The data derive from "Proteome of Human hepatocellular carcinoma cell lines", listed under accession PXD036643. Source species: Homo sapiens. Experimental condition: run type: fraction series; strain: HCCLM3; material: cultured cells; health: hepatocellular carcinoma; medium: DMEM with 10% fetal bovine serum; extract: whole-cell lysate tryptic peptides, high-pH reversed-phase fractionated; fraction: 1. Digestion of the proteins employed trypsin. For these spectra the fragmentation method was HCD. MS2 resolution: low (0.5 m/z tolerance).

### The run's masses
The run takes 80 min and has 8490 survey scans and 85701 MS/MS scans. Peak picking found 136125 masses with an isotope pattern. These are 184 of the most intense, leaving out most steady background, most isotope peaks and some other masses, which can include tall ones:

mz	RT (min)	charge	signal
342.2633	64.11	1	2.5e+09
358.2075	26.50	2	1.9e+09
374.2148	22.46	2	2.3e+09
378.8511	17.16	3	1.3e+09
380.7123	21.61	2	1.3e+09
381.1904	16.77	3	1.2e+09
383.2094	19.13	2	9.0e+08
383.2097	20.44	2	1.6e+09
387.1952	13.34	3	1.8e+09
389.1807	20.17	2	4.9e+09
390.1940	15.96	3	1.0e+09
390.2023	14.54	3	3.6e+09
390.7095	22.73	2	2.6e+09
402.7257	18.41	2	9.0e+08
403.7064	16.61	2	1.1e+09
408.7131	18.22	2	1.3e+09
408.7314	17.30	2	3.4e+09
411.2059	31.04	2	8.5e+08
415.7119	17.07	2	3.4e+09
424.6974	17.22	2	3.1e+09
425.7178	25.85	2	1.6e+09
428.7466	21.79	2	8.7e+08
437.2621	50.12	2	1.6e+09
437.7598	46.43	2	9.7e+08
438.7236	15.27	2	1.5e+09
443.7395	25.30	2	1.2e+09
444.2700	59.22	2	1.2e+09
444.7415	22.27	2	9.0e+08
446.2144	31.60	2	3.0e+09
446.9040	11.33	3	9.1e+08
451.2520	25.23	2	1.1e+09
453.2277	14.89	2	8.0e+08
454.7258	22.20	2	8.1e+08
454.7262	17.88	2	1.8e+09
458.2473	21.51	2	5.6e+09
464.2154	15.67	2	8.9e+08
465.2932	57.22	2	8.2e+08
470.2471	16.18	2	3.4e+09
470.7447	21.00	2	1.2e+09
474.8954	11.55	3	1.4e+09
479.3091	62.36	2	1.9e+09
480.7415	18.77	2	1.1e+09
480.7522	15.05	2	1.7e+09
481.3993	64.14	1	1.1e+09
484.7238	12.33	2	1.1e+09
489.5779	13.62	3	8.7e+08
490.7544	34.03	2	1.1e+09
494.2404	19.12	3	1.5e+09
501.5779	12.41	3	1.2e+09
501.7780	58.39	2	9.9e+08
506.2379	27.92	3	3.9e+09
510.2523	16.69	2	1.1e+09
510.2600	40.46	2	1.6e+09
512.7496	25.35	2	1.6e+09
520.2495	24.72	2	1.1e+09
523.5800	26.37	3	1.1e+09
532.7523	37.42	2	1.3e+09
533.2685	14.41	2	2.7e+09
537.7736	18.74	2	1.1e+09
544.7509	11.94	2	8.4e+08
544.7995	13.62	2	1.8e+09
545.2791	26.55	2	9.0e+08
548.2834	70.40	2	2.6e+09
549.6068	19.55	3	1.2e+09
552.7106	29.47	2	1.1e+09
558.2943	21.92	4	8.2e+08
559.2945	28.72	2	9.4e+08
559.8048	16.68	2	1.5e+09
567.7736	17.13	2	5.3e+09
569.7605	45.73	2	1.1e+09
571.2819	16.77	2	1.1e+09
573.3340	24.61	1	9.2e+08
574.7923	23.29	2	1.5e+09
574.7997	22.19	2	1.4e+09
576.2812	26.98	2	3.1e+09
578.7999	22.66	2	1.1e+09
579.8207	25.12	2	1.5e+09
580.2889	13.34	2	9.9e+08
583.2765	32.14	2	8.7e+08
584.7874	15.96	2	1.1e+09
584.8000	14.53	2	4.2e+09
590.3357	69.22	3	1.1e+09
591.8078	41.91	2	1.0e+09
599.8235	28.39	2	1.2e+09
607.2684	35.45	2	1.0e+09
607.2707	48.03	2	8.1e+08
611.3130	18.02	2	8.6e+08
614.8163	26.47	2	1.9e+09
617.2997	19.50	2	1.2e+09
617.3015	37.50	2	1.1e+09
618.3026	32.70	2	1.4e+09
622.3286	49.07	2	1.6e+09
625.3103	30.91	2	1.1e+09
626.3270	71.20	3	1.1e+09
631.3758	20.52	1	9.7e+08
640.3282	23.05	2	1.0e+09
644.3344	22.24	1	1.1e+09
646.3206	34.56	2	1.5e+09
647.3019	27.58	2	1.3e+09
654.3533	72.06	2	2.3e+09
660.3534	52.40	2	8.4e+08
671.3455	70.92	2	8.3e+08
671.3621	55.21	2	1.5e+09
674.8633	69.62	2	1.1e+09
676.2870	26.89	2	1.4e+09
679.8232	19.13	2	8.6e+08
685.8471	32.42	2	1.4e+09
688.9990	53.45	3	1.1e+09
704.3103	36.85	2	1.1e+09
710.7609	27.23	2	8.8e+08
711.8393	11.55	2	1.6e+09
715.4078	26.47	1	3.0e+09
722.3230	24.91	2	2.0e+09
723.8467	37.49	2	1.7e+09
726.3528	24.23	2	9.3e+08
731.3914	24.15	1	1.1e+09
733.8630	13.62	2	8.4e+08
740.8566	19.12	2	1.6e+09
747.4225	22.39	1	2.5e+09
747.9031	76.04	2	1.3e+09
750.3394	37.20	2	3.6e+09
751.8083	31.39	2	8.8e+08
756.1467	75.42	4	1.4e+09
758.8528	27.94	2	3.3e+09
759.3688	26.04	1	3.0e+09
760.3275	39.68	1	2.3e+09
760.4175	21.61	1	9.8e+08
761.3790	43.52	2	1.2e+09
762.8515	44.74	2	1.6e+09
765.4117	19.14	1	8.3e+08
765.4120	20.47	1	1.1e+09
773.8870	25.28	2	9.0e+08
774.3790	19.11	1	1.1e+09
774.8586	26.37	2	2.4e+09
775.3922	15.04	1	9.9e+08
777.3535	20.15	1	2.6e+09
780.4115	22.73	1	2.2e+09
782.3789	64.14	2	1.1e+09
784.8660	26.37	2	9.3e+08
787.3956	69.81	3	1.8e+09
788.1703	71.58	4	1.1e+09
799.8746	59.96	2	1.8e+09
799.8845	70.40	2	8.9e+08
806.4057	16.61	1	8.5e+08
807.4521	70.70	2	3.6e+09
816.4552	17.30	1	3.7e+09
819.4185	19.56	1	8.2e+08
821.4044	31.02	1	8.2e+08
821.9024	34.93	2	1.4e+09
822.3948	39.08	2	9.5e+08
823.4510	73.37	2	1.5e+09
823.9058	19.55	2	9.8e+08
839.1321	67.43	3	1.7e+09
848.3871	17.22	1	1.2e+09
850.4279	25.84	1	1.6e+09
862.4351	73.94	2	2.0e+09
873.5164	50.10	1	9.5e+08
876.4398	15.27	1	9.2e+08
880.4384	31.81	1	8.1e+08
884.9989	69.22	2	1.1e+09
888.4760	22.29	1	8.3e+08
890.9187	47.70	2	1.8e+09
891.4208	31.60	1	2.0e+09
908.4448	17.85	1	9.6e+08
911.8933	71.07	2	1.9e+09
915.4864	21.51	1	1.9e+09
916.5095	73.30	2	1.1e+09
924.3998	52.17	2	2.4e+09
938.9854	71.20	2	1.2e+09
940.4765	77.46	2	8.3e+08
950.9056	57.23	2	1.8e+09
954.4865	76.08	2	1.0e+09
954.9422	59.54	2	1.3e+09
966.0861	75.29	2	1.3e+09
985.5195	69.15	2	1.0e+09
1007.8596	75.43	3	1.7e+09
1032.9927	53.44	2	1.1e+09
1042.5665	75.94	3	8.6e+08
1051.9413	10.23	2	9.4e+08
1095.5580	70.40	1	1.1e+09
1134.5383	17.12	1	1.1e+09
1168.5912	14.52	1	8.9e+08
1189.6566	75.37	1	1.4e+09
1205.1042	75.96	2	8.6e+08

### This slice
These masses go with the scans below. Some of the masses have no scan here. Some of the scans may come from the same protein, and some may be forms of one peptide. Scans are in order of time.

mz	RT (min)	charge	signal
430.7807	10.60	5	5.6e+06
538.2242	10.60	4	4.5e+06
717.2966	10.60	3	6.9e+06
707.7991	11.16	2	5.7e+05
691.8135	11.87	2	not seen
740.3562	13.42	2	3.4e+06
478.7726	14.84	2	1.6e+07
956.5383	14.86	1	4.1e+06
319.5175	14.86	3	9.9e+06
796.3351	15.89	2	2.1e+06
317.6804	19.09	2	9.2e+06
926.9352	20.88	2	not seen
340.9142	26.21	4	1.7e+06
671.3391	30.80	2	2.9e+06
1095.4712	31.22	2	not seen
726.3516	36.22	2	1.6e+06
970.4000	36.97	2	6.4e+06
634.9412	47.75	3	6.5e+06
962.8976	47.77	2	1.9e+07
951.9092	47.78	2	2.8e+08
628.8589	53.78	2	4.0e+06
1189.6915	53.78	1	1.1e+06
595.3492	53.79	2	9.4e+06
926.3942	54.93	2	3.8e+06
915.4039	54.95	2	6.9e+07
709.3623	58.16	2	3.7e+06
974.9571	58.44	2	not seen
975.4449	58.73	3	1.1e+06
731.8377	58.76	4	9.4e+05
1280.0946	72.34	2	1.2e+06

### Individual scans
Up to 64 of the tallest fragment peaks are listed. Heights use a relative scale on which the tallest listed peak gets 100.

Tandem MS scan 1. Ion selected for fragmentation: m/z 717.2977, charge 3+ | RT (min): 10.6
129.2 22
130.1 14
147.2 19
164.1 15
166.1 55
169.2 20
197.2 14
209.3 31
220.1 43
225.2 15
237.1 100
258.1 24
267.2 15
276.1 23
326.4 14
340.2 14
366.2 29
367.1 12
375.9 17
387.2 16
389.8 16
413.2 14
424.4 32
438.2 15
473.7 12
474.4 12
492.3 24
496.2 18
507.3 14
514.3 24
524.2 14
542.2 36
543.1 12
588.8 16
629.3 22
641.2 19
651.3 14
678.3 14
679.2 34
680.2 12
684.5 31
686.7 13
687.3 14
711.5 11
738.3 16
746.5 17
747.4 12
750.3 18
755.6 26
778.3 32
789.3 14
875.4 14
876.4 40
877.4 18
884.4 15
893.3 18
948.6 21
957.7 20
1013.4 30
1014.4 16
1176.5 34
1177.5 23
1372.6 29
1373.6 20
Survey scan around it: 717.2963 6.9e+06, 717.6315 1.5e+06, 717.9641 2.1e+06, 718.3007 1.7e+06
Annotated peaks: y1 = 147.2; y2 = 276.1; y4 = 492.3; y5 = 629.3; y6 = 789.3; y7 = 876.4; y8 = 1013.4; y8++ = 507.3; y9 = 1176.5; y9++ = 588.8; y11 = 1372.6; y11++ = 686.7; y12++ = 755.6; y13+++ = 542.2; y14++ = 893.3; y15++ = 957.7; y16+++ = 684.5; b2 = 237.1; b3 = 366.2; b5 = 641.2; b6 = 778.3; b6++ = 389.8; b7 = 875.4; b7++ = 438.2; y1-H2O = 129.2; y2-H2O = 258.1; y3-H2O = 387.2; y12-H2O++ = 746.5; a2 = 209.3; a6 = 750.3; p-H2O+++ = 711.5; y7 iso1 = 877.4; y8 iso1 = 1014.4; y9 iso1 = 1177.5; y11 iso1 = 1373.6
ID: VHEC[+57.0215]DHPVYHSC[+57.0215]HSEEK
Reliability: confident, 99%
From: Transcriptional repressor NF-X1 (NFX1, Q12986)

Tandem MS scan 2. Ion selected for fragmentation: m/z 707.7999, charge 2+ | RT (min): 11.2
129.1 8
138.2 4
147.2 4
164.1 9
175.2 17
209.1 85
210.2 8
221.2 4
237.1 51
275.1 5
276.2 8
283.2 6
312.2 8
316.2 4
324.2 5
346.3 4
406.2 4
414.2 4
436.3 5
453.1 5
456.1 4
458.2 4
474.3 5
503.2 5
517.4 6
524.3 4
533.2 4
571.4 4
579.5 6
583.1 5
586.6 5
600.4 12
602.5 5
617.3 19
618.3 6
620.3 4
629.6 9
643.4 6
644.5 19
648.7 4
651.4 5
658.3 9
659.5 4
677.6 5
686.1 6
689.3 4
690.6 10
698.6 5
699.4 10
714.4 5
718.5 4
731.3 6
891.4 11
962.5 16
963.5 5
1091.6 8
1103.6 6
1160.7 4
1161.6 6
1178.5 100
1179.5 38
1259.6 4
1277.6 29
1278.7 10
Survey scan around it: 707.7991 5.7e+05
Annotated peaks: y1 = 175.2; y3 = 406.2; y5 = 617.3; y6 = 731.3; y7 = 891.4; y8 = 962.5; y9 = 1091.6; y10 = 1178.5; y11 = 1277.6; b2 = 237.1; b3 = 324.2; b5 = 524.3; y4-NH3 = 503.2; y5-NH3 = 600.4; y6-NH3 = 714.4; y11-H2O = 1259.6; b4-NH3 = 436.3; a2 = 209.1; y5 iso1 = 618.3; y8 iso1 = 963.5; y10 iso1 = 1179.5; y11 iso1 = 1278.7
ID: HVSEAC[+57.0215]NPNAC[+57.0215]R
Reliability: confident, 99%
From: Filamin-C (FLNC, Q14315)

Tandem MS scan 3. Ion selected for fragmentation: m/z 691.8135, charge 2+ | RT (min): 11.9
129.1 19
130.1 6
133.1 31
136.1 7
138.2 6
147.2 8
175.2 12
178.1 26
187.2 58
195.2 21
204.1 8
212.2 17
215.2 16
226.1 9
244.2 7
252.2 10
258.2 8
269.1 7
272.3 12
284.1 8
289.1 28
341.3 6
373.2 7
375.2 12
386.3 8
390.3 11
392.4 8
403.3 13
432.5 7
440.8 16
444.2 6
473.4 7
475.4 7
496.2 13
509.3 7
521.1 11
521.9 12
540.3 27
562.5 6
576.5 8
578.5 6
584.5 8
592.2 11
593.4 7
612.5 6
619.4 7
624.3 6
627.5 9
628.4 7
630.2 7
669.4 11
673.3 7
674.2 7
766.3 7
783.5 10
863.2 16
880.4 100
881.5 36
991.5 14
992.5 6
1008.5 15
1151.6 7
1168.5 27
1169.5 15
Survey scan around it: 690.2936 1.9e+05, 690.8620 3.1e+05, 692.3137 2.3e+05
Annotated peaks: y1 = 175.2; y2 = 289.1; y3 = 403.3; y4 = 540.3; y5 = 669.4; y6 = 783.5; y6++ = 392.4; y7 = 880.4; y7++ = 440.8; y8 = 1008.5; y9 = 1168.5; b2 = 215.2; b3 = 375.2; y6-NH3 = 766.3; y8-NH3 = 991.5; a2 = 187.2; a4 = 475.4; y7 iso1 = 881.5; y8-NH3 iso1 = 992.5; y9 iso1 = 1169.5
ID: TLC[+57.0215]QPNEHNNR
Reliability: confident, 99%
From: Coiled-coil domain-containing protein 186 (CCDC186, Q7Z3E2)

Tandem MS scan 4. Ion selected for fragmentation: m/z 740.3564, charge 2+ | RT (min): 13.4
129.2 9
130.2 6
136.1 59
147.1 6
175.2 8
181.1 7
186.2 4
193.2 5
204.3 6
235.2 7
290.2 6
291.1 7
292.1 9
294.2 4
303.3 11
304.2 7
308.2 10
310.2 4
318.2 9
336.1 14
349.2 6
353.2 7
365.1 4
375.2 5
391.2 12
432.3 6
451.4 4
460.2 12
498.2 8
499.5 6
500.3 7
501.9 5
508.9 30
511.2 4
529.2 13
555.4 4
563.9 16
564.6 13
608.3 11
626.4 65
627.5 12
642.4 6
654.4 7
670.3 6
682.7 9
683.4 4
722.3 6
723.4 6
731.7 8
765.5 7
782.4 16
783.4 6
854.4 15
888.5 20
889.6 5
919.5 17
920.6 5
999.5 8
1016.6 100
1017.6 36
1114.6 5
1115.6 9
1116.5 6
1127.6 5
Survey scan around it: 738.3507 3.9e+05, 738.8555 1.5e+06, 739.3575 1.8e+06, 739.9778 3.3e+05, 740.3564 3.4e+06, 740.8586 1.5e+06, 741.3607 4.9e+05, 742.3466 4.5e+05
Annotated peaks: y1 = 147.1; y4 = 318.2; y5 = 375.2; y6 = 432.3; y7 = 529.2; y8 = 626.4; y9 = 782.4; y10 = 919.5; y10++ = 460.2; y11 = 1016.6; y11++ = 508.9; y13++ = 654.4; b3 = 336.1; b7 = 854.4; y1-H2O = 129.2; y2-H2O = 186.2; y8-H2O = 608.3; y9-NH3 = 765.5; y11-NH3 = 999.5; y12-NH3 = 1127.6; a3 = 308.2; a6 = 670.3; Imm-Y = 136.1; y8 iso1 = 627.5; y9 iso1 = 783.4; y10 iso1 = 920.6; y11 iso1 = 1017.6
ID: N[+0.9840]GYQPHRPPGGGGGK
Reliability: confident, 98%
From: 7SK snRNA methylphosphate capping enzyme (MEPCE, Q7L2J0)

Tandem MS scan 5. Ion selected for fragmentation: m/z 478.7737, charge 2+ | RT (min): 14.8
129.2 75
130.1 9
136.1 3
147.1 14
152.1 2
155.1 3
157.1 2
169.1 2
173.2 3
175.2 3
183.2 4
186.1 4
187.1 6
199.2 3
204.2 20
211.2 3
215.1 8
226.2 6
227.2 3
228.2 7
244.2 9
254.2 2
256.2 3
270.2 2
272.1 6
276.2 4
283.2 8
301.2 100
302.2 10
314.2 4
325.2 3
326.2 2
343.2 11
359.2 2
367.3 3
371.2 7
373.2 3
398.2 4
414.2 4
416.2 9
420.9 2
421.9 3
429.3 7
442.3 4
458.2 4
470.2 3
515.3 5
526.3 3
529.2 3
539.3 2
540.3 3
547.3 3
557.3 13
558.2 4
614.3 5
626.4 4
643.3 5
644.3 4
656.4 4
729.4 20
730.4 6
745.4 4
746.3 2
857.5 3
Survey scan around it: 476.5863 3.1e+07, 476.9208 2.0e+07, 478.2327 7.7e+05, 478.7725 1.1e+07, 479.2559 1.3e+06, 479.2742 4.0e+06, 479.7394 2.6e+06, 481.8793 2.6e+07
Annotated peaks: y1 = 147.1; y2 = 204.2; y3 = 301.2; y4 = 416.2; y5 = 515.3; y6 = 614.3; y7 = 729.4; y8 = 857.5; b2 = 228.2; b3 = 343.2; b4 = 442.3; b6 = 656.4; y1-H2O = 129.2; y2-H2O = 186.1; y2-NH3 = 187.1; y3-H2O = 283.2; y4-H2O = 398.2; b2-NH3 = 211.2; b3-H2O = 325.2; a4 = 414.2; y7 iso1 = 730.4
ID: VKDVVDPGK
Reliability: confident, 99%
From: Filamin-C (FLNC, Q14315)

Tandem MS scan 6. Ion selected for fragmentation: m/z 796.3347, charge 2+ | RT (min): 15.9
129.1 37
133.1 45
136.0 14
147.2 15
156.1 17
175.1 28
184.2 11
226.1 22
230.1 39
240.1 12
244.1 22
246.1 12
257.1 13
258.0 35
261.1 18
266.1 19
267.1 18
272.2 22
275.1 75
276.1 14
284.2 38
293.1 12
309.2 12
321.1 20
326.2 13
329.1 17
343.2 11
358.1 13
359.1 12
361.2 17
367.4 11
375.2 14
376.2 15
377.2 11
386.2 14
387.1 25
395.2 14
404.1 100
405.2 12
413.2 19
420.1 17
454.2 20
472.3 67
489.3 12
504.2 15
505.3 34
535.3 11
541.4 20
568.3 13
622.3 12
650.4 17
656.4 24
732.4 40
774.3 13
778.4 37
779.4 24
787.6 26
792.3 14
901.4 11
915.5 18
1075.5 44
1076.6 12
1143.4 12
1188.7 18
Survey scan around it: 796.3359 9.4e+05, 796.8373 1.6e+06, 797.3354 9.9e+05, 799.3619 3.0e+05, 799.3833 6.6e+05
Annotated peaks: y1 = 147.2; y2 = 284.2; y3 = 413.2; y4 = 541.4; y5 = 656.4; y7 = 915.5; y8 = 1075.5; y9 = 1188.7; b2 = 275.1; b3 = 404.1; y1-H2O = 129.1; y2-H2O = 266.1; y3-H2O = 395.2; b2-H2O = 257.1; b2-NH3 = 258.0; b3-H2O = 386.2; b3-NH3 = 387.1; a1 = 133.1; a3 = 376.2; a4 = 489.3; p-H2O++ = 787.6; b3 iso1 = 405.2; y8 iso1 = 1076.6
ID: C[+57.0215]NEIC[+57.0215]C[+57.0215]VDKEHK
Reliability: confident, 99%
From: Transcriptional repressor NF-X1 (NFX1, Q12986)

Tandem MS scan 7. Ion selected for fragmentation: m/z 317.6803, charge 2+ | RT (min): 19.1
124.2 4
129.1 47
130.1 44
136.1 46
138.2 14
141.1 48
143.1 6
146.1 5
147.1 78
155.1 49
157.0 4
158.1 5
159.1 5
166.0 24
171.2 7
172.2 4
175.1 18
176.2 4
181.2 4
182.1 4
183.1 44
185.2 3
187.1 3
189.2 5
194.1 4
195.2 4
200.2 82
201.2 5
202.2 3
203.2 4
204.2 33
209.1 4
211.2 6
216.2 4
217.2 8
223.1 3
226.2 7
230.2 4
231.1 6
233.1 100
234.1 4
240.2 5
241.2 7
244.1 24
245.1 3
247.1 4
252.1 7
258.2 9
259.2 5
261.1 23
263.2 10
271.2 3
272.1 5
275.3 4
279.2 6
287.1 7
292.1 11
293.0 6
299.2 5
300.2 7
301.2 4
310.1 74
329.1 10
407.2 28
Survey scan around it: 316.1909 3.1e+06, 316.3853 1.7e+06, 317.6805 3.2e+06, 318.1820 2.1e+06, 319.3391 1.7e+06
Annotated peaks: nothing assigned
ID: unassigned

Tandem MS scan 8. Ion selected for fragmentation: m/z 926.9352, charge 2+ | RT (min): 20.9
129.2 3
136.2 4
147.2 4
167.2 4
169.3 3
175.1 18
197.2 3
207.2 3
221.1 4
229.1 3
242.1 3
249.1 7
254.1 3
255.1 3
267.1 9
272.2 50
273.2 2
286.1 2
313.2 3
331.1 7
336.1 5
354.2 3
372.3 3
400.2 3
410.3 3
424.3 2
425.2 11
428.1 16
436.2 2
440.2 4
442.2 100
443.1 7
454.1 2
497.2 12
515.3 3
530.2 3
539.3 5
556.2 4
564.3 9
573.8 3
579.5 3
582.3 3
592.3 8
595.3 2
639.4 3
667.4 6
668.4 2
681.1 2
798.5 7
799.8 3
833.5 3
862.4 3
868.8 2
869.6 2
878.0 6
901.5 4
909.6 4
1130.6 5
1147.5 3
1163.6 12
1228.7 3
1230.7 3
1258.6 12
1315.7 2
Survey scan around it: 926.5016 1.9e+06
Annotated peaks: y1 = 175.1; y2 = 272.2; y5 = 515.3; y12 = 1315.7; y16++ = 862.4; b2 = 267.1; b3 = 354.2; b6 = 667.4; b8++ = 442.2; y2-H2O = 254.1; y4-H2O = 440.2; y5-H2O = 497.2; b2-H2O = 249.1; b3-H2O = 336.1; a6 = 639.4; b6 iso1 = 668.4
ID: EHSPSESEKEVVGADPR
Reliability: confident, 99%
From: Transcriptional repressor NF-X1 (NFX1, Q12986)

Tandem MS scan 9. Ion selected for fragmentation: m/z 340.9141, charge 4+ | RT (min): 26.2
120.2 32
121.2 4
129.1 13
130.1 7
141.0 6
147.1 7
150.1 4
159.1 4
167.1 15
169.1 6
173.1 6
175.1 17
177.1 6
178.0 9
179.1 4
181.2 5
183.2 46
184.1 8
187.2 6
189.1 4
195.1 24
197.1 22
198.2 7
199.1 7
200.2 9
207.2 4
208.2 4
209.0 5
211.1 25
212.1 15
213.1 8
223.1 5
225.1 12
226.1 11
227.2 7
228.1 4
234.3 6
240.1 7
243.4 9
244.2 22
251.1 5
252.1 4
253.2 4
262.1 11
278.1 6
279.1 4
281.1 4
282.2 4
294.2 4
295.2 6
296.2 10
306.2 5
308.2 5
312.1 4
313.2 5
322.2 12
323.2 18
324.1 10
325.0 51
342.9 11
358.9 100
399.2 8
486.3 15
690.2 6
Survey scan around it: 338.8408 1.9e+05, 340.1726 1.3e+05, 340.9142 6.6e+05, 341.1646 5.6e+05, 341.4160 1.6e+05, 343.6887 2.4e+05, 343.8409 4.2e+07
Annotated peaks: y1 = 147.1; y2 = 244.2; y4 = 486.3; y5++ = 308.2; y6++ = 358.9; b5++ = 323.2; y1-H2O = 129.1; b2-NH3 = 211.1; a2 = 200.2
ID: NLEQC[+57.0215]TEELPK
Reliability: fairly confident, 90%

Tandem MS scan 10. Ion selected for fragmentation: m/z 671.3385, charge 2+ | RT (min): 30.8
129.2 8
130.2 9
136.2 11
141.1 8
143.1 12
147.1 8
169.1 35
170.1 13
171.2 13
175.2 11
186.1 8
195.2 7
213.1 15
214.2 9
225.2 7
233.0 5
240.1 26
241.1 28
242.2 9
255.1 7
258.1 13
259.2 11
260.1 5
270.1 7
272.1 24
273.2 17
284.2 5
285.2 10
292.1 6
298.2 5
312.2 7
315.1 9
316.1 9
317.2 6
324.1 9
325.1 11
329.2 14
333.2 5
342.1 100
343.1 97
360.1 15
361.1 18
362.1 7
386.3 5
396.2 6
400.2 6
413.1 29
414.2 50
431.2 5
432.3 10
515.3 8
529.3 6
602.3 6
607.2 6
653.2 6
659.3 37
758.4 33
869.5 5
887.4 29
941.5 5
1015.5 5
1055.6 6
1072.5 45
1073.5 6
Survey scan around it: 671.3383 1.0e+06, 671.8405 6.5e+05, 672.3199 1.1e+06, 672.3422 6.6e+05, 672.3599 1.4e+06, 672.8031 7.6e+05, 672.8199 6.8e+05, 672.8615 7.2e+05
Annotated peaks: y1 = 175.2; y2 = 272.1; y3 = 329.2; y5 = 515.3; y6 = 602.3; y7 = 659.3; y8 = 758.4; y9 = 887.4; y10 = 1015.5; y11 = 1072.5; b2 = 171.2; b3 = 270.1; y2-NH3 = 255.1; y3-NH3 = 312.2; y9-H2O = 869.5; a2 = 143.1; y11 iso1 = 1073.5
ID: GLVGQEVGSGEGPR
Reliability: confident, 99%
From: Uncharacterized protein KIAA1671 (KIAA1671, Q9BY89)

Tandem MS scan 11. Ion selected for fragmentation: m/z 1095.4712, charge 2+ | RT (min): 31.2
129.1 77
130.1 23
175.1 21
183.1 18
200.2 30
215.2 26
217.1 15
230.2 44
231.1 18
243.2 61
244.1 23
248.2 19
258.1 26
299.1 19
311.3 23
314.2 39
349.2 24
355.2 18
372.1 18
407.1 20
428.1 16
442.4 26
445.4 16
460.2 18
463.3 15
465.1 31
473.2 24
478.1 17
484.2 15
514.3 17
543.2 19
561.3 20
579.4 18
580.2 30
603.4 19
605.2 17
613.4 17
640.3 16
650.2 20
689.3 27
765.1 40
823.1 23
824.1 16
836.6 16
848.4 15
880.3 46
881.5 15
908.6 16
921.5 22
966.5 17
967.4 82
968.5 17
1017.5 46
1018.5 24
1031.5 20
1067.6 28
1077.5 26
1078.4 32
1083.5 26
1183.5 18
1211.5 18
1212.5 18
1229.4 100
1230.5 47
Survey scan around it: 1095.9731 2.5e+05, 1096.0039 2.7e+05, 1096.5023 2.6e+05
Annotated peaks: y4 = 465.1; y5 = 580.2; y9 = 880.3; y10 = 1017.5; y12 = 1229.4; b2 = 243.2; b3 = 314.2; b4 = 442.4; b7 = 848.4; y1-H2O = 129.1; y2-H2O = 200.2; y12-H2O = 1211.5; y12-NH3 = 1212.5; a2 = 215.2; y9 iso1 = 881.5; y10 iso1 = 1018.5; y12 iso1 = 1230.5
ID: IEAQENYIPDHGGGEDSC[+57.0215]AK
Reliability: confident, 99%
From: Coiled-coil domain-containing protein 186 (CCDC186, Q7Z3E2)

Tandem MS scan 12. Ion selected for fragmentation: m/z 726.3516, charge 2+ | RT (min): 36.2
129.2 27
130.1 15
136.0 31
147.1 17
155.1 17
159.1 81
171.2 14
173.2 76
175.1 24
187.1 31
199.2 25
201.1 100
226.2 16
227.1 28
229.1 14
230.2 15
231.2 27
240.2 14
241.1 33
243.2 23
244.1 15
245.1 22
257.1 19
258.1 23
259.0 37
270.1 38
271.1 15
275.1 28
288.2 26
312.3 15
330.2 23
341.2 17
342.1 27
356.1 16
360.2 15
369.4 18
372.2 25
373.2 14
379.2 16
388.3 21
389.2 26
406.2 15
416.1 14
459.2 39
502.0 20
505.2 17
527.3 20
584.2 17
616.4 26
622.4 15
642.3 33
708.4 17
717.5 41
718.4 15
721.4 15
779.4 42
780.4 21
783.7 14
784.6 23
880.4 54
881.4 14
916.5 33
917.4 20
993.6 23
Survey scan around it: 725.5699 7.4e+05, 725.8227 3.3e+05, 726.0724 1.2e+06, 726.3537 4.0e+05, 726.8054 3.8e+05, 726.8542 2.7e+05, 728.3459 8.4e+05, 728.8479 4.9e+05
Annotated peaks: y1 = 147.1; y2 = 275.1; y3 = 389.2; y5 = 616.4; y7 = 880.4; y8 = 993.6; b2 = 201.1; b3 = 330.2; b4 = 459.2; y1-H2O = 129.2; y2-H2O = 257.1; y2-NH3 = 258.1; y3-NH3 = 372.2; a2 = 173.2; Imm-Y = 136.0; y7 iso1 = 881.4
ID: AEEEIYTNLNQK
Reliability: confident, 99%
From: Exocyst complex component 6B (EXOC6B, Q9Y2D4)

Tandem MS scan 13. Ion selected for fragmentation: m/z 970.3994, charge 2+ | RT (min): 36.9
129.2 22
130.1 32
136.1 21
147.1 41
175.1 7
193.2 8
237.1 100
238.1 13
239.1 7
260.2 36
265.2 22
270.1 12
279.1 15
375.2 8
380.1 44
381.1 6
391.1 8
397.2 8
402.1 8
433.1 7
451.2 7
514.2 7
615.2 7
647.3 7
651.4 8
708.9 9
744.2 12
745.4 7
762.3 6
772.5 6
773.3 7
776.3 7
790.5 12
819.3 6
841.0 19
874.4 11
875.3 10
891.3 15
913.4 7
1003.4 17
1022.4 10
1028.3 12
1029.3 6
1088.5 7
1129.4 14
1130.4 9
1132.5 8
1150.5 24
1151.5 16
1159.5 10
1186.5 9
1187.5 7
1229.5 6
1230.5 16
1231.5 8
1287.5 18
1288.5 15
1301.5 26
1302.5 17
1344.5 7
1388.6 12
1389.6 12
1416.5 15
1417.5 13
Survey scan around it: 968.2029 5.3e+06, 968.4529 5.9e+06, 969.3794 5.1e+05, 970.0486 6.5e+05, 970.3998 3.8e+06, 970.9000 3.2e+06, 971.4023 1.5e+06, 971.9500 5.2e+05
Annotated peaks: y1 = 147.1; y2 = 260.2; y3 = 375.2; y6 = 773.3; y7 = 874.4; y8 = 1003.4; y9 = 1150.5; y10 = 1287.5; y11 = 1388.6; b2 = 265.2; b3 = 380.1; b4 = 451.2; b7 = 790.5; b14++ = 841.0; y1-H2O = 129.2; y1-NH3 = 130.1; y9-H2O = 1132.5; b4-H2O = 433.1; a2 = 237.1; a7 = 762.3; Imm-Y = 136.1; b3 iso1 = 381.1; y9 iso1 = 1151.5; y10 iso1 = 1288.5; y11 iso1 = 1389.6
ID: TYDATTHFETTC[+57.0215]DDIK + a sodium ion in place of a proton (+21.982 Da) (site open)
Reliability: fairly confident, 90%
From: Rab GDP dissociation inhibitor beta (GDI2, P50395)

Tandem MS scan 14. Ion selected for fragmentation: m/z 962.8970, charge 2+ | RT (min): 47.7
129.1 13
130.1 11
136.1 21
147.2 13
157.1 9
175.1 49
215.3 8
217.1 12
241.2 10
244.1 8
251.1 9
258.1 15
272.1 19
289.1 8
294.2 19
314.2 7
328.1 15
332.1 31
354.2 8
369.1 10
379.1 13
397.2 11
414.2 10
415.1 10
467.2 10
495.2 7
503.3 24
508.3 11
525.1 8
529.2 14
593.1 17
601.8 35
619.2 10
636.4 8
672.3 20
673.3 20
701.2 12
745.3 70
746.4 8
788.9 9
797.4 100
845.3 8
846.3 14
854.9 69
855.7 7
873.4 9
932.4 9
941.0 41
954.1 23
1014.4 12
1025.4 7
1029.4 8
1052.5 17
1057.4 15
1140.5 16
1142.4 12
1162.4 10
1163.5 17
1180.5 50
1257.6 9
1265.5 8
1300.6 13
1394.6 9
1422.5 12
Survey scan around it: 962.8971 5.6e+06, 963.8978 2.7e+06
Annotated peaks: y1 = 175.1; y2 = 289.1; y4 = 503.3; y8 = 1052.5; y9 = 1180.5; y12++ = 797.4; y13++ = 854.9; b2 = 217.1; b3 = 332.1; b4 = 495.2; b6 = 745.3; b7 = 873.4; b11 = 1422.5; y1-H2O = 157.1; y2-NH3 = 272.1; y9-NH3 = 1163.5; y10-NH3 = 1300.6; b3-H2O = 314.2; a4 = 467.2; a7 = 845.3; a10 = 1265.5; p-H2O++ = 954.1; Imm-Y = 136.1; b6 iso1 = 746.4
ID: TDDYLDQPC[+57.0215]YETINR, carrying a sodium ion in place of a proton (+21.982 Da) at an undetermined site
Reliability: fairly confident, 90%
From: Rab GDP dissociation inhibitor beta (GDI2, P50395)

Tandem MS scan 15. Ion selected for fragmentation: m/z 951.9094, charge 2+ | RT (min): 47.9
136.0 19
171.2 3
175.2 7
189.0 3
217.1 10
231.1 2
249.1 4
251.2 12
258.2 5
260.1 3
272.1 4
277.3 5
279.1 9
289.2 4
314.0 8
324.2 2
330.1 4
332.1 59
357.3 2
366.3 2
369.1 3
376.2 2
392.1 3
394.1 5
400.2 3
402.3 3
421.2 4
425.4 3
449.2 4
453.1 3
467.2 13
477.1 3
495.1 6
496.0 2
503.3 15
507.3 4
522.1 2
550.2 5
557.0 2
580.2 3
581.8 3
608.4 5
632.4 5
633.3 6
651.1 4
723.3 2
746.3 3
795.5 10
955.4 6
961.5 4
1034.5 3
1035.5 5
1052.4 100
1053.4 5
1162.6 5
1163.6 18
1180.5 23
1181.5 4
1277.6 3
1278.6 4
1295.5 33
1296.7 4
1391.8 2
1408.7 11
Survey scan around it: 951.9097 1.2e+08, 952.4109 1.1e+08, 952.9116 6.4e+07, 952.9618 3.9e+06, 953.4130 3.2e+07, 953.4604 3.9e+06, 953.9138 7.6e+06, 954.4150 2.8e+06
Against scan 14, the neutral mass is about 21.98 Da lighter. Shared peaks include scan 14's b2, b3, b4, y1, y2, y4, y8 and y9. Moved by the same mass: that scan's b6 to 723.3.
Annotated peaks: y1 = 175.2; y2 = 289.2; y3 = 402.3; y4 = 503.3; y5 = 632.4; y6 = 795.5; y7 = 955.4; y8 = 1052.4; y9 = 1180.5; y10 = 1295.5; y11 = 1408.7; b2 = 217.1; b3 = 332.1; b4 = 495.1; b5 = 608.4; b6 = 723.3; y2-NH3 = 272.1; y8-H2O = 1034.5; y8-NH3 = 1035.5; y9-H2O = 1162.6; y9-NH3 = 1163.6; y10-H2O = 1277.6; y10-NH3 = 1278.6; b3-H2O = 314.0; b4-H2O = 477.1; a2 = 189.0; a4 = 467.2; Imm-Y = 136.0; b4 iso1 = 496.0; y8 iso1 = 1053.4; y9 iso1 = 1181.5; y10 iso1 = 1296.7
ID: TDDYLDQPC[+57.0215]YETINR
Reliability: confident, 99%
From: Rab GDP dissociation inhibitor beta (GDI2, P50395)

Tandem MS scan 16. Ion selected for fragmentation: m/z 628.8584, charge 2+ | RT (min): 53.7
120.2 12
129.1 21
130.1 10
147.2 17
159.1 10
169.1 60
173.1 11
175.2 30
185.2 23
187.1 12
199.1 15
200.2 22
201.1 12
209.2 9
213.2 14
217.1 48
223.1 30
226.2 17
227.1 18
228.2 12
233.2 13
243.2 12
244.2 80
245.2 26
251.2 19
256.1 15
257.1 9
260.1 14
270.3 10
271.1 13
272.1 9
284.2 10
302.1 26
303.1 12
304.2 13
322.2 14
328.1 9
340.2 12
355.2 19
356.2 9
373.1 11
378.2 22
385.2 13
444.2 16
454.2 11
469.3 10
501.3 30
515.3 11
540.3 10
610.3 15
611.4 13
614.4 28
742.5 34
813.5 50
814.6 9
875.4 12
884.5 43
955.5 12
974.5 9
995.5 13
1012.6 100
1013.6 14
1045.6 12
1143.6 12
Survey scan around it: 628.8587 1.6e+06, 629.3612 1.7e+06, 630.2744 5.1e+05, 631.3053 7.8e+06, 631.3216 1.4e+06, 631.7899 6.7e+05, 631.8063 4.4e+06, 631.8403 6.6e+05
Annotated peaks: y1 = 175.2; y5 = 501.3; y6 = 614.4; y7 = 742.5; y8 = 813.5; y9 = 884.5; y10 = 955.5; y11 = 1012.6; y12 = 1143.6; b2 = 245.2; b3 = 302.1; b4 = 373.1; b5 = 444.2; b6 = 515.3; y2-H2O = 256.1; b2-H2O = 227.1; b3-H2O = 284.2; b4-H2O = 355.2; a2 = 217.1; y8 iso1 = 814.6; y11 iso1 = 1013.6
ID: LMGAAAQLGGIVR
Reliability: confident, 99%
From: H(+)/Cl(-) exchange transporter 7 (CLCN7, P51798)

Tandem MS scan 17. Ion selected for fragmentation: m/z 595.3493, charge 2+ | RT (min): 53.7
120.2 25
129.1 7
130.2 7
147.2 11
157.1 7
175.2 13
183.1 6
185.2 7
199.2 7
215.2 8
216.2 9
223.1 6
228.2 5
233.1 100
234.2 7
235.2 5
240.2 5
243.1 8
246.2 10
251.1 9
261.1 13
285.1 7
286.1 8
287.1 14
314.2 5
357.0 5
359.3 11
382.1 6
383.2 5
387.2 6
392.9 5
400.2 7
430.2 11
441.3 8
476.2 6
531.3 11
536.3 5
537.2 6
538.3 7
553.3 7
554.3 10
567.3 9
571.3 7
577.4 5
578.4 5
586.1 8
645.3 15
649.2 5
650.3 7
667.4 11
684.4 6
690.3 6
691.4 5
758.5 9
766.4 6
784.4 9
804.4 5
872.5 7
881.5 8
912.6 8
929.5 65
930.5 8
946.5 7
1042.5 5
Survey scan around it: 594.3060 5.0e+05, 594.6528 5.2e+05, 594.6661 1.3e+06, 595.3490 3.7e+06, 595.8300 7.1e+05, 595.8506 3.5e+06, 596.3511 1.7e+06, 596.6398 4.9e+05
Annotated peaks: y1 = 147.2; y2 = 246.2; y3 = 359.3; y4 = 430.2; y5 = 531.3; y6 = 645.3; y7 = 758.5; y8 = 872.5; y9 = 929.5; y10 = 1042.5; b2 = 261.1; y1-H2O = 129.1; y2-H2O = 228.2; y9-NH3 = 912.6; b2-H2O = 243.1; a2 = 233.1; y9 iso1 = 930.5
ID: FIGNLNTALVK
Reliability: fairly confident, 85%
Next best: FIGNLNTAIVK, doubtful, 10%
From: RNA-binding protein Raly (RALY, Q9UKM9) (or a close relative)

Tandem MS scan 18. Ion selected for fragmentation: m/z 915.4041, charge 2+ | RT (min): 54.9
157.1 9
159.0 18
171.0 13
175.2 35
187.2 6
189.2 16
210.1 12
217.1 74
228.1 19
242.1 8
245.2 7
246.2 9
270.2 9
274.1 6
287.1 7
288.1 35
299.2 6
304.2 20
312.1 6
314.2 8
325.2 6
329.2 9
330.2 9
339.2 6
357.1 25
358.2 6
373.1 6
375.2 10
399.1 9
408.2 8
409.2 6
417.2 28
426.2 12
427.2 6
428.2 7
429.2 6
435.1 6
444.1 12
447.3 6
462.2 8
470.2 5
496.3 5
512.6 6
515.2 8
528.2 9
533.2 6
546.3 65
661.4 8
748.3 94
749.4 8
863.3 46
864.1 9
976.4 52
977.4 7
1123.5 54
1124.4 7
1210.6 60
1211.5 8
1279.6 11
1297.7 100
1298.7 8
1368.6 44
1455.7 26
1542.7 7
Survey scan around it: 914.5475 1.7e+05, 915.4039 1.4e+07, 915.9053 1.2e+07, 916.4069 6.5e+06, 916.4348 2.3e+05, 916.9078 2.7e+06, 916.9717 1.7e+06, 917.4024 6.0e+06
Annotated peaks: y1 = 175.2; y2 = 304.2; y3 = 417.2; y4 = 546.3; y5 = 661.4; y6 = 748.3; y7 = 863.3; y8 = 976.4; y9 = 1123.5; y10 = 1210.6; y11 = 1297.7; y12 = 1368.6; y13 = 1455.7; y14 = 1542.7; b2 = 217.1; b3 = 288.1; b4 = 375.2; b5 = 462.2; b6 = 533.2; y1-H2O = 157.1; y2-NH3 = 287.1; y4-H2O = 528.2; y11-H2O = 1279.6; b3-H2O = 270.2; b4-H2O = 357.1; b5-H2O = 444.1; b6-H2O = 515.2; a2 = 189.2; b4-H2O iso1 = 358.2; y6 iso1 = 749.4; y8 iso1 = 977.4; y9 iso1 = 1124.4; y10 iso1 = 1211.5; y11 iso1 = 1298.7
ID: TDASSASSFLDSDELER
Reliability: confident, 99%
From: RNA-binding protein 39 (RBM39, Q14498)

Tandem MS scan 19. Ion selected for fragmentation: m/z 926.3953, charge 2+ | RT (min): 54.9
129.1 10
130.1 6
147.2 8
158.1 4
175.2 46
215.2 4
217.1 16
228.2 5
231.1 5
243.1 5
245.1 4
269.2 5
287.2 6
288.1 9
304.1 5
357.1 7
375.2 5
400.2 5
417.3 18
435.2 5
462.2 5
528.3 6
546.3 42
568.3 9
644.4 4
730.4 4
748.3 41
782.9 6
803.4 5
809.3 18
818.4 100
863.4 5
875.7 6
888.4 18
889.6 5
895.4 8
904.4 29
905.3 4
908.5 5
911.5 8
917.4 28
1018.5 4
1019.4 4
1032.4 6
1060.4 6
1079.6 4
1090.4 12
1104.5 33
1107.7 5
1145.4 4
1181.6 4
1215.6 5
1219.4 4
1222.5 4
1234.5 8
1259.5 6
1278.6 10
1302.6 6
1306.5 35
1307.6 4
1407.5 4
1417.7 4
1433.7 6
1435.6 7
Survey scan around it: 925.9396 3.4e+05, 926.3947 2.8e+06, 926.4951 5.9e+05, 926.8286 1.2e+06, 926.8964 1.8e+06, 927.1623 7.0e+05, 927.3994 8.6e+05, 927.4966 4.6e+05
Against scan 18, the neutral mass is about 21.98 Da heavier. Recurring here: scan 18's b3, b4, b5, y1, y2, y3, y4 and y6.
Annotated peaks: y1 = 175.2; y2 = 304.1; y3 = 417.3; y4 = 546.3; y6 = 748.3; y14++ = 782.9; y15++ = 818.4; b2 = 217.1; b3 = 288.1; b4 = 375.2; b5 = 462.2; b11 = 1104.5; b13 = 1306.5; b14 = 1435.6; y1-NH3 = 158.1; y3-NH3 = 400.2; y4-H2O = 528.3; y5-NH3 = 644.4; y10-NH3 = 1215.6; y11-NH3 = 1302.6; y15-H2O++ = 809.3; b4-H2O = 357.1; p-H2O++ = 917.4; b13 iso1 = 1307.6
ID: TDASSASSFLDSDELER and a sodium ion in place of a proton (+21.982 Da), position not fixed by the fragments
Reliability: fairly confident, 90%
From: RNA-binding protein 39 (RBM39, Q14498)

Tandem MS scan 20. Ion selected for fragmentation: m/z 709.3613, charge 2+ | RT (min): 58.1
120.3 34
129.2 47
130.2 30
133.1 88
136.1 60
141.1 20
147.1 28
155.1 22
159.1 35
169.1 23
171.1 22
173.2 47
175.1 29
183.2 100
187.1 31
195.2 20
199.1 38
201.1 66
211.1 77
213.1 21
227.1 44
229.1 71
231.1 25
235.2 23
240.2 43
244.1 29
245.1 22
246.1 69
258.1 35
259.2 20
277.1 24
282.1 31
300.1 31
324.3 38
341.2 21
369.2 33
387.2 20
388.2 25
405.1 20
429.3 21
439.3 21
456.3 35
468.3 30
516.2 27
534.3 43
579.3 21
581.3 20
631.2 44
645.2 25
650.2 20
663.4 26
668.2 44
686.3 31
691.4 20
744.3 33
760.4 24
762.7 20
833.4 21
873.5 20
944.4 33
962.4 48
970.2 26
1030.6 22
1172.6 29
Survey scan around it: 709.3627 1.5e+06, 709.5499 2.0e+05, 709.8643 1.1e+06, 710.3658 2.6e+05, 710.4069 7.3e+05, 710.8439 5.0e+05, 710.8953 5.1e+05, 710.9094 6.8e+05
Annotated peaks: y1 = 133.1; y2 = 246.1; y4 = 456.3; b2 = 201.1; b3 = 300.1; b4 = 429.3; b6 = 686.3; b7 = 833.4; b8 = 962.4; b10 = 1172.6; y3-H2O = 341.2; y4-NH3 = 439.3; b3-H2O = 282.1; b8-H2O = 944.4; a2 = 173.2
ID: EAVEKEFEPLLN
Reliability: confident, 99%
From: Endoplasmin (HSP90B1, P14625)

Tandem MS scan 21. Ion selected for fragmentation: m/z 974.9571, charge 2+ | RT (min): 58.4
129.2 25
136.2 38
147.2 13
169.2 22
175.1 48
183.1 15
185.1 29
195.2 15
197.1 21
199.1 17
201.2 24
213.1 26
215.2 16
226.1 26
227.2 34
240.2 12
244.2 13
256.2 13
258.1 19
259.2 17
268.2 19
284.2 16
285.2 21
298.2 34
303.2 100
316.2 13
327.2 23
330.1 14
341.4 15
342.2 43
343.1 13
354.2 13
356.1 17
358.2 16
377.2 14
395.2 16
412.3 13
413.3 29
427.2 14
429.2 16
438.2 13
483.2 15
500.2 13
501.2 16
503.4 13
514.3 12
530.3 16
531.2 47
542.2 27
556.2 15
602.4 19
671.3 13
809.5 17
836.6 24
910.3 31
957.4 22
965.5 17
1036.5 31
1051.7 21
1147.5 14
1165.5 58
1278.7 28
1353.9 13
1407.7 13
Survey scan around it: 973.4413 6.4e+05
Annotated peaks: y1 = 175.1; y2 = 303.2; y4 = 531.2; y5 = 602.4; y7 = 836.6; y8 = 965.5; y8++ = 483.2; y9 = 1036.5; y10 = 1165.5; y11 = 1278.7; y12 = 1407.7; b2 = 213.1; b3 = 342.2; b5 = 542.2; b6 = 671.3; y2-H2O = 285.2; y10-H2O = 1147.5; b4-H2O = 395.2; a2 = 185.1; y4-NH3 or a5 = 514.3; Imm-Y = 136.2
ID: DPEAEEIEAEYAALDKR
Reliability: confident, 99%
From: Ankyrin repeat and IBR domain-containing protein 1 (ANKIB1, Q9P2G1)

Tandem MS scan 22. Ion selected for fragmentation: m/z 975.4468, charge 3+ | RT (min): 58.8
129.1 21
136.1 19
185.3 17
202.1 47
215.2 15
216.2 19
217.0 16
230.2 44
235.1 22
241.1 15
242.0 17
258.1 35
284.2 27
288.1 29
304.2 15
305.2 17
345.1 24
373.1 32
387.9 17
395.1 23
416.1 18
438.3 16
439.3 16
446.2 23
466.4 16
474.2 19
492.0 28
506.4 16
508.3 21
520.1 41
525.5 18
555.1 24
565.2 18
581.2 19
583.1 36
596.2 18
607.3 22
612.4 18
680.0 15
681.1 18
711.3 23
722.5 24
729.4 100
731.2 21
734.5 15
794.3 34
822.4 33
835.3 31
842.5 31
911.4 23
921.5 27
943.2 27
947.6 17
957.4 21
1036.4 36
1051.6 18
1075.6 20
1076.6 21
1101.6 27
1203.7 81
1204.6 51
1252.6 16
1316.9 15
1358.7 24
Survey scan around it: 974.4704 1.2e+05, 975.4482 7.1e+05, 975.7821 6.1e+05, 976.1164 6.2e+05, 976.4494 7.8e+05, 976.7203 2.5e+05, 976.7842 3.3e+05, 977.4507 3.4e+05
Annotated peaks: y2 = 284.2; y6 = 729.4; y7 = 842.5; y10 = 1101.6; y12 = 1358.7; y12++ = 680.0; b2 = 202.1; b7 = 822.4; b8 = 921.5; b9 = 1036.4; y1-H2O = 129.1; y6-H2O = 711.3
ID: SNIPC[+57.0215]HLVDISC[+57.0215]GLPC[+57.0215]SATLPC[+57.0215]GMHK
Reliability: fairly confident, 90%
From: Transcriptional repressor NF-X1 (NFX1, Q12986)

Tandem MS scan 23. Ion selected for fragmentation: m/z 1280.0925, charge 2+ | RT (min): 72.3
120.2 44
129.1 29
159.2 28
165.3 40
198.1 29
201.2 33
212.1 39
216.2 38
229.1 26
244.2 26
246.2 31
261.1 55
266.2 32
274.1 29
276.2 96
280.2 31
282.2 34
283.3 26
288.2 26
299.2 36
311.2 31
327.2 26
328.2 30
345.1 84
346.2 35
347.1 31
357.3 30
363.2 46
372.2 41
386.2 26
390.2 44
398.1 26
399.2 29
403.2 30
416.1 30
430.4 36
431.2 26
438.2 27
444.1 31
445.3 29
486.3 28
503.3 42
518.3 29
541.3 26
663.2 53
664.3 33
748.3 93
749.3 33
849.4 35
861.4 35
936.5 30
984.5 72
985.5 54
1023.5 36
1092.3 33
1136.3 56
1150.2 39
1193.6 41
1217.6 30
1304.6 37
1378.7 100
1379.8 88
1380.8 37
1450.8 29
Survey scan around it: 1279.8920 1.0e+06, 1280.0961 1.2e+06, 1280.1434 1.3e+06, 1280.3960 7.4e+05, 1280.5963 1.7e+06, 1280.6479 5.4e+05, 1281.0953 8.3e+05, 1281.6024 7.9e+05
Annotated peaks: y2 = 261.1; y3 = 390.2; y4 = 503.3; y5 = 663.2; y6 = 849.4; y7 = 936.5; y8 = 1023.5; y10 = 1193.6; b2 = 276.2; b3 = 363.2; y1-H2O = 129.1; y4-NH3 = 486.3; b3-H2O = 345.1; b4-H2O = 444.1; Imm-W = 159.2
ID: FQSVTNTMESIQGLSSWC[+57.0215]IENK
Reliability: confident, 99%
From: Regulation of nuclear pre-mRNA domain-containing protein 2 (RPRD2, Q5VT52)

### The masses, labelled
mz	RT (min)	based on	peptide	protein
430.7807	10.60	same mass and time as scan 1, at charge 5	VHEC[+57.0215]DHPVYHSC[+57.0215]HSEEK	NFX1
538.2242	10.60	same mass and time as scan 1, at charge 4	VHEC[+57.0215]DHPVYHSC[+57.0215]HSEEK	NFX1
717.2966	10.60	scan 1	VHEC[+57.0215]DHPVYHSC[+57.0215]HSEEK	NFX1
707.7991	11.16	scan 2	HVSEAC[+57.0215]NPNAC[+57.0215]R	FLNC
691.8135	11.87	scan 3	TLC[+57.0215]QPNEHNNR	CCDC186
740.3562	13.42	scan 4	N[+0.9840]GYQPHRPPGGGGGK	MEPCE
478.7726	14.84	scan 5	VKDVVDPGK	FLNC
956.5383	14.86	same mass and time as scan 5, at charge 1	VKDVVDPGK	FLNC
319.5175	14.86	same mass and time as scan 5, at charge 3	VKDVVDPGK	FLNC
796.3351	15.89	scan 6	C[+57.0215]NEIC[+57.0215]C[+57.0215]VDKEHK	NFX1
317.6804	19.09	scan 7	unknown	-
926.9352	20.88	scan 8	EHSPSESEKEVVGADPR	NFX1
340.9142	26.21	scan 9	NLEQC[+57.0215]TEELPK	-
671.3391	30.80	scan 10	GLVGQEVGSGEGPR	KIAA1671
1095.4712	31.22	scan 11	IEAQENYIPDHGGGEDSC[+57.0215]AK	CCDC186
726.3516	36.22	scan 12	AEEEIYTNLNQK	EXOC6B
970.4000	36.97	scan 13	TYDATTHFETTC[+57.0215]DDIK with a sodium ion in place of a proton (+21.982 Da); the site is not settled	GDI2
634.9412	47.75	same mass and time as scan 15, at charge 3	TDDYLDQPC[+57.0215]YETINR	GDI2
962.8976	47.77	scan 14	TDDYLDQPC[+57.0215]YETINR, carrying a sodium ion in place of a proton (+21.982 Da) at an undetermined site	GDI2
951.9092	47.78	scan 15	TDDYLDQPC[+57.0215]YETINR	GDI2
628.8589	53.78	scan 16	LMGAAAQLGGIVR	CLCN7
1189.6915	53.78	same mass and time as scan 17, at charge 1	FIGNLNTALVK	RALY (or a close relative)
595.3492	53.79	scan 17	FIGNLNTALVK	RALY (or a close relative)
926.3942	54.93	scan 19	TDASSASSFLDSDELER plus a sodium ion in place of a proton (+21.982 Da), site not determined	RBM39
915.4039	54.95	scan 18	TDASSASSFLDSDELER	RBM39
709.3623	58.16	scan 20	EAVEKEFEPLLN	HSP90B1
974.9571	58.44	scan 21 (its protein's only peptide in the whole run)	DPEAEEIEAEYAALDKR	ANKIB1 (rests on one peptide)
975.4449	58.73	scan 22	SNIPC[+57.0215]HLVDISC[+57.0215]GLPC[+57.0215]SATLPC[+57.0215]GMHK	NFX1
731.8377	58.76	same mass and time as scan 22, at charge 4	SNIPC[+57.0215]HLVDISC[+57.0215]GLPC[+57.0215]SATLPC[+57.0215]GMHK	NFX1
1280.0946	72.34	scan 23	FQSVTNTMESIQGLSSWC[+57.0215]IENK	RPRD2

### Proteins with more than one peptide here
- Scans 1, 6, 8 and 22: 4 peptides of Transcriptional repressor NF-X1 (NFX1, Q12986). These scans cover residues 148-164, 699-710, 775-791 and 811-836 of its 1120 residues.
- Scans 2 and 5: 2 peptides of Filamin-C (FLNC, Q14315). These scans cover residues 467-478 and 1437-1445 of its 2725 residues.
- Scans 3 and 11: 2 peptides of Coiled-coil domain-containing protein 186 (CCDC186, Q7Z3E2). These scans cover residues 52-82 of its 898 residues.
- Scans 13, 14 and 15: 2 peptides of Rab GDP dissociation inhibitor beta (GDI2, P50395). These scans cover residues 194-208 and 403-418 of its 445 residues.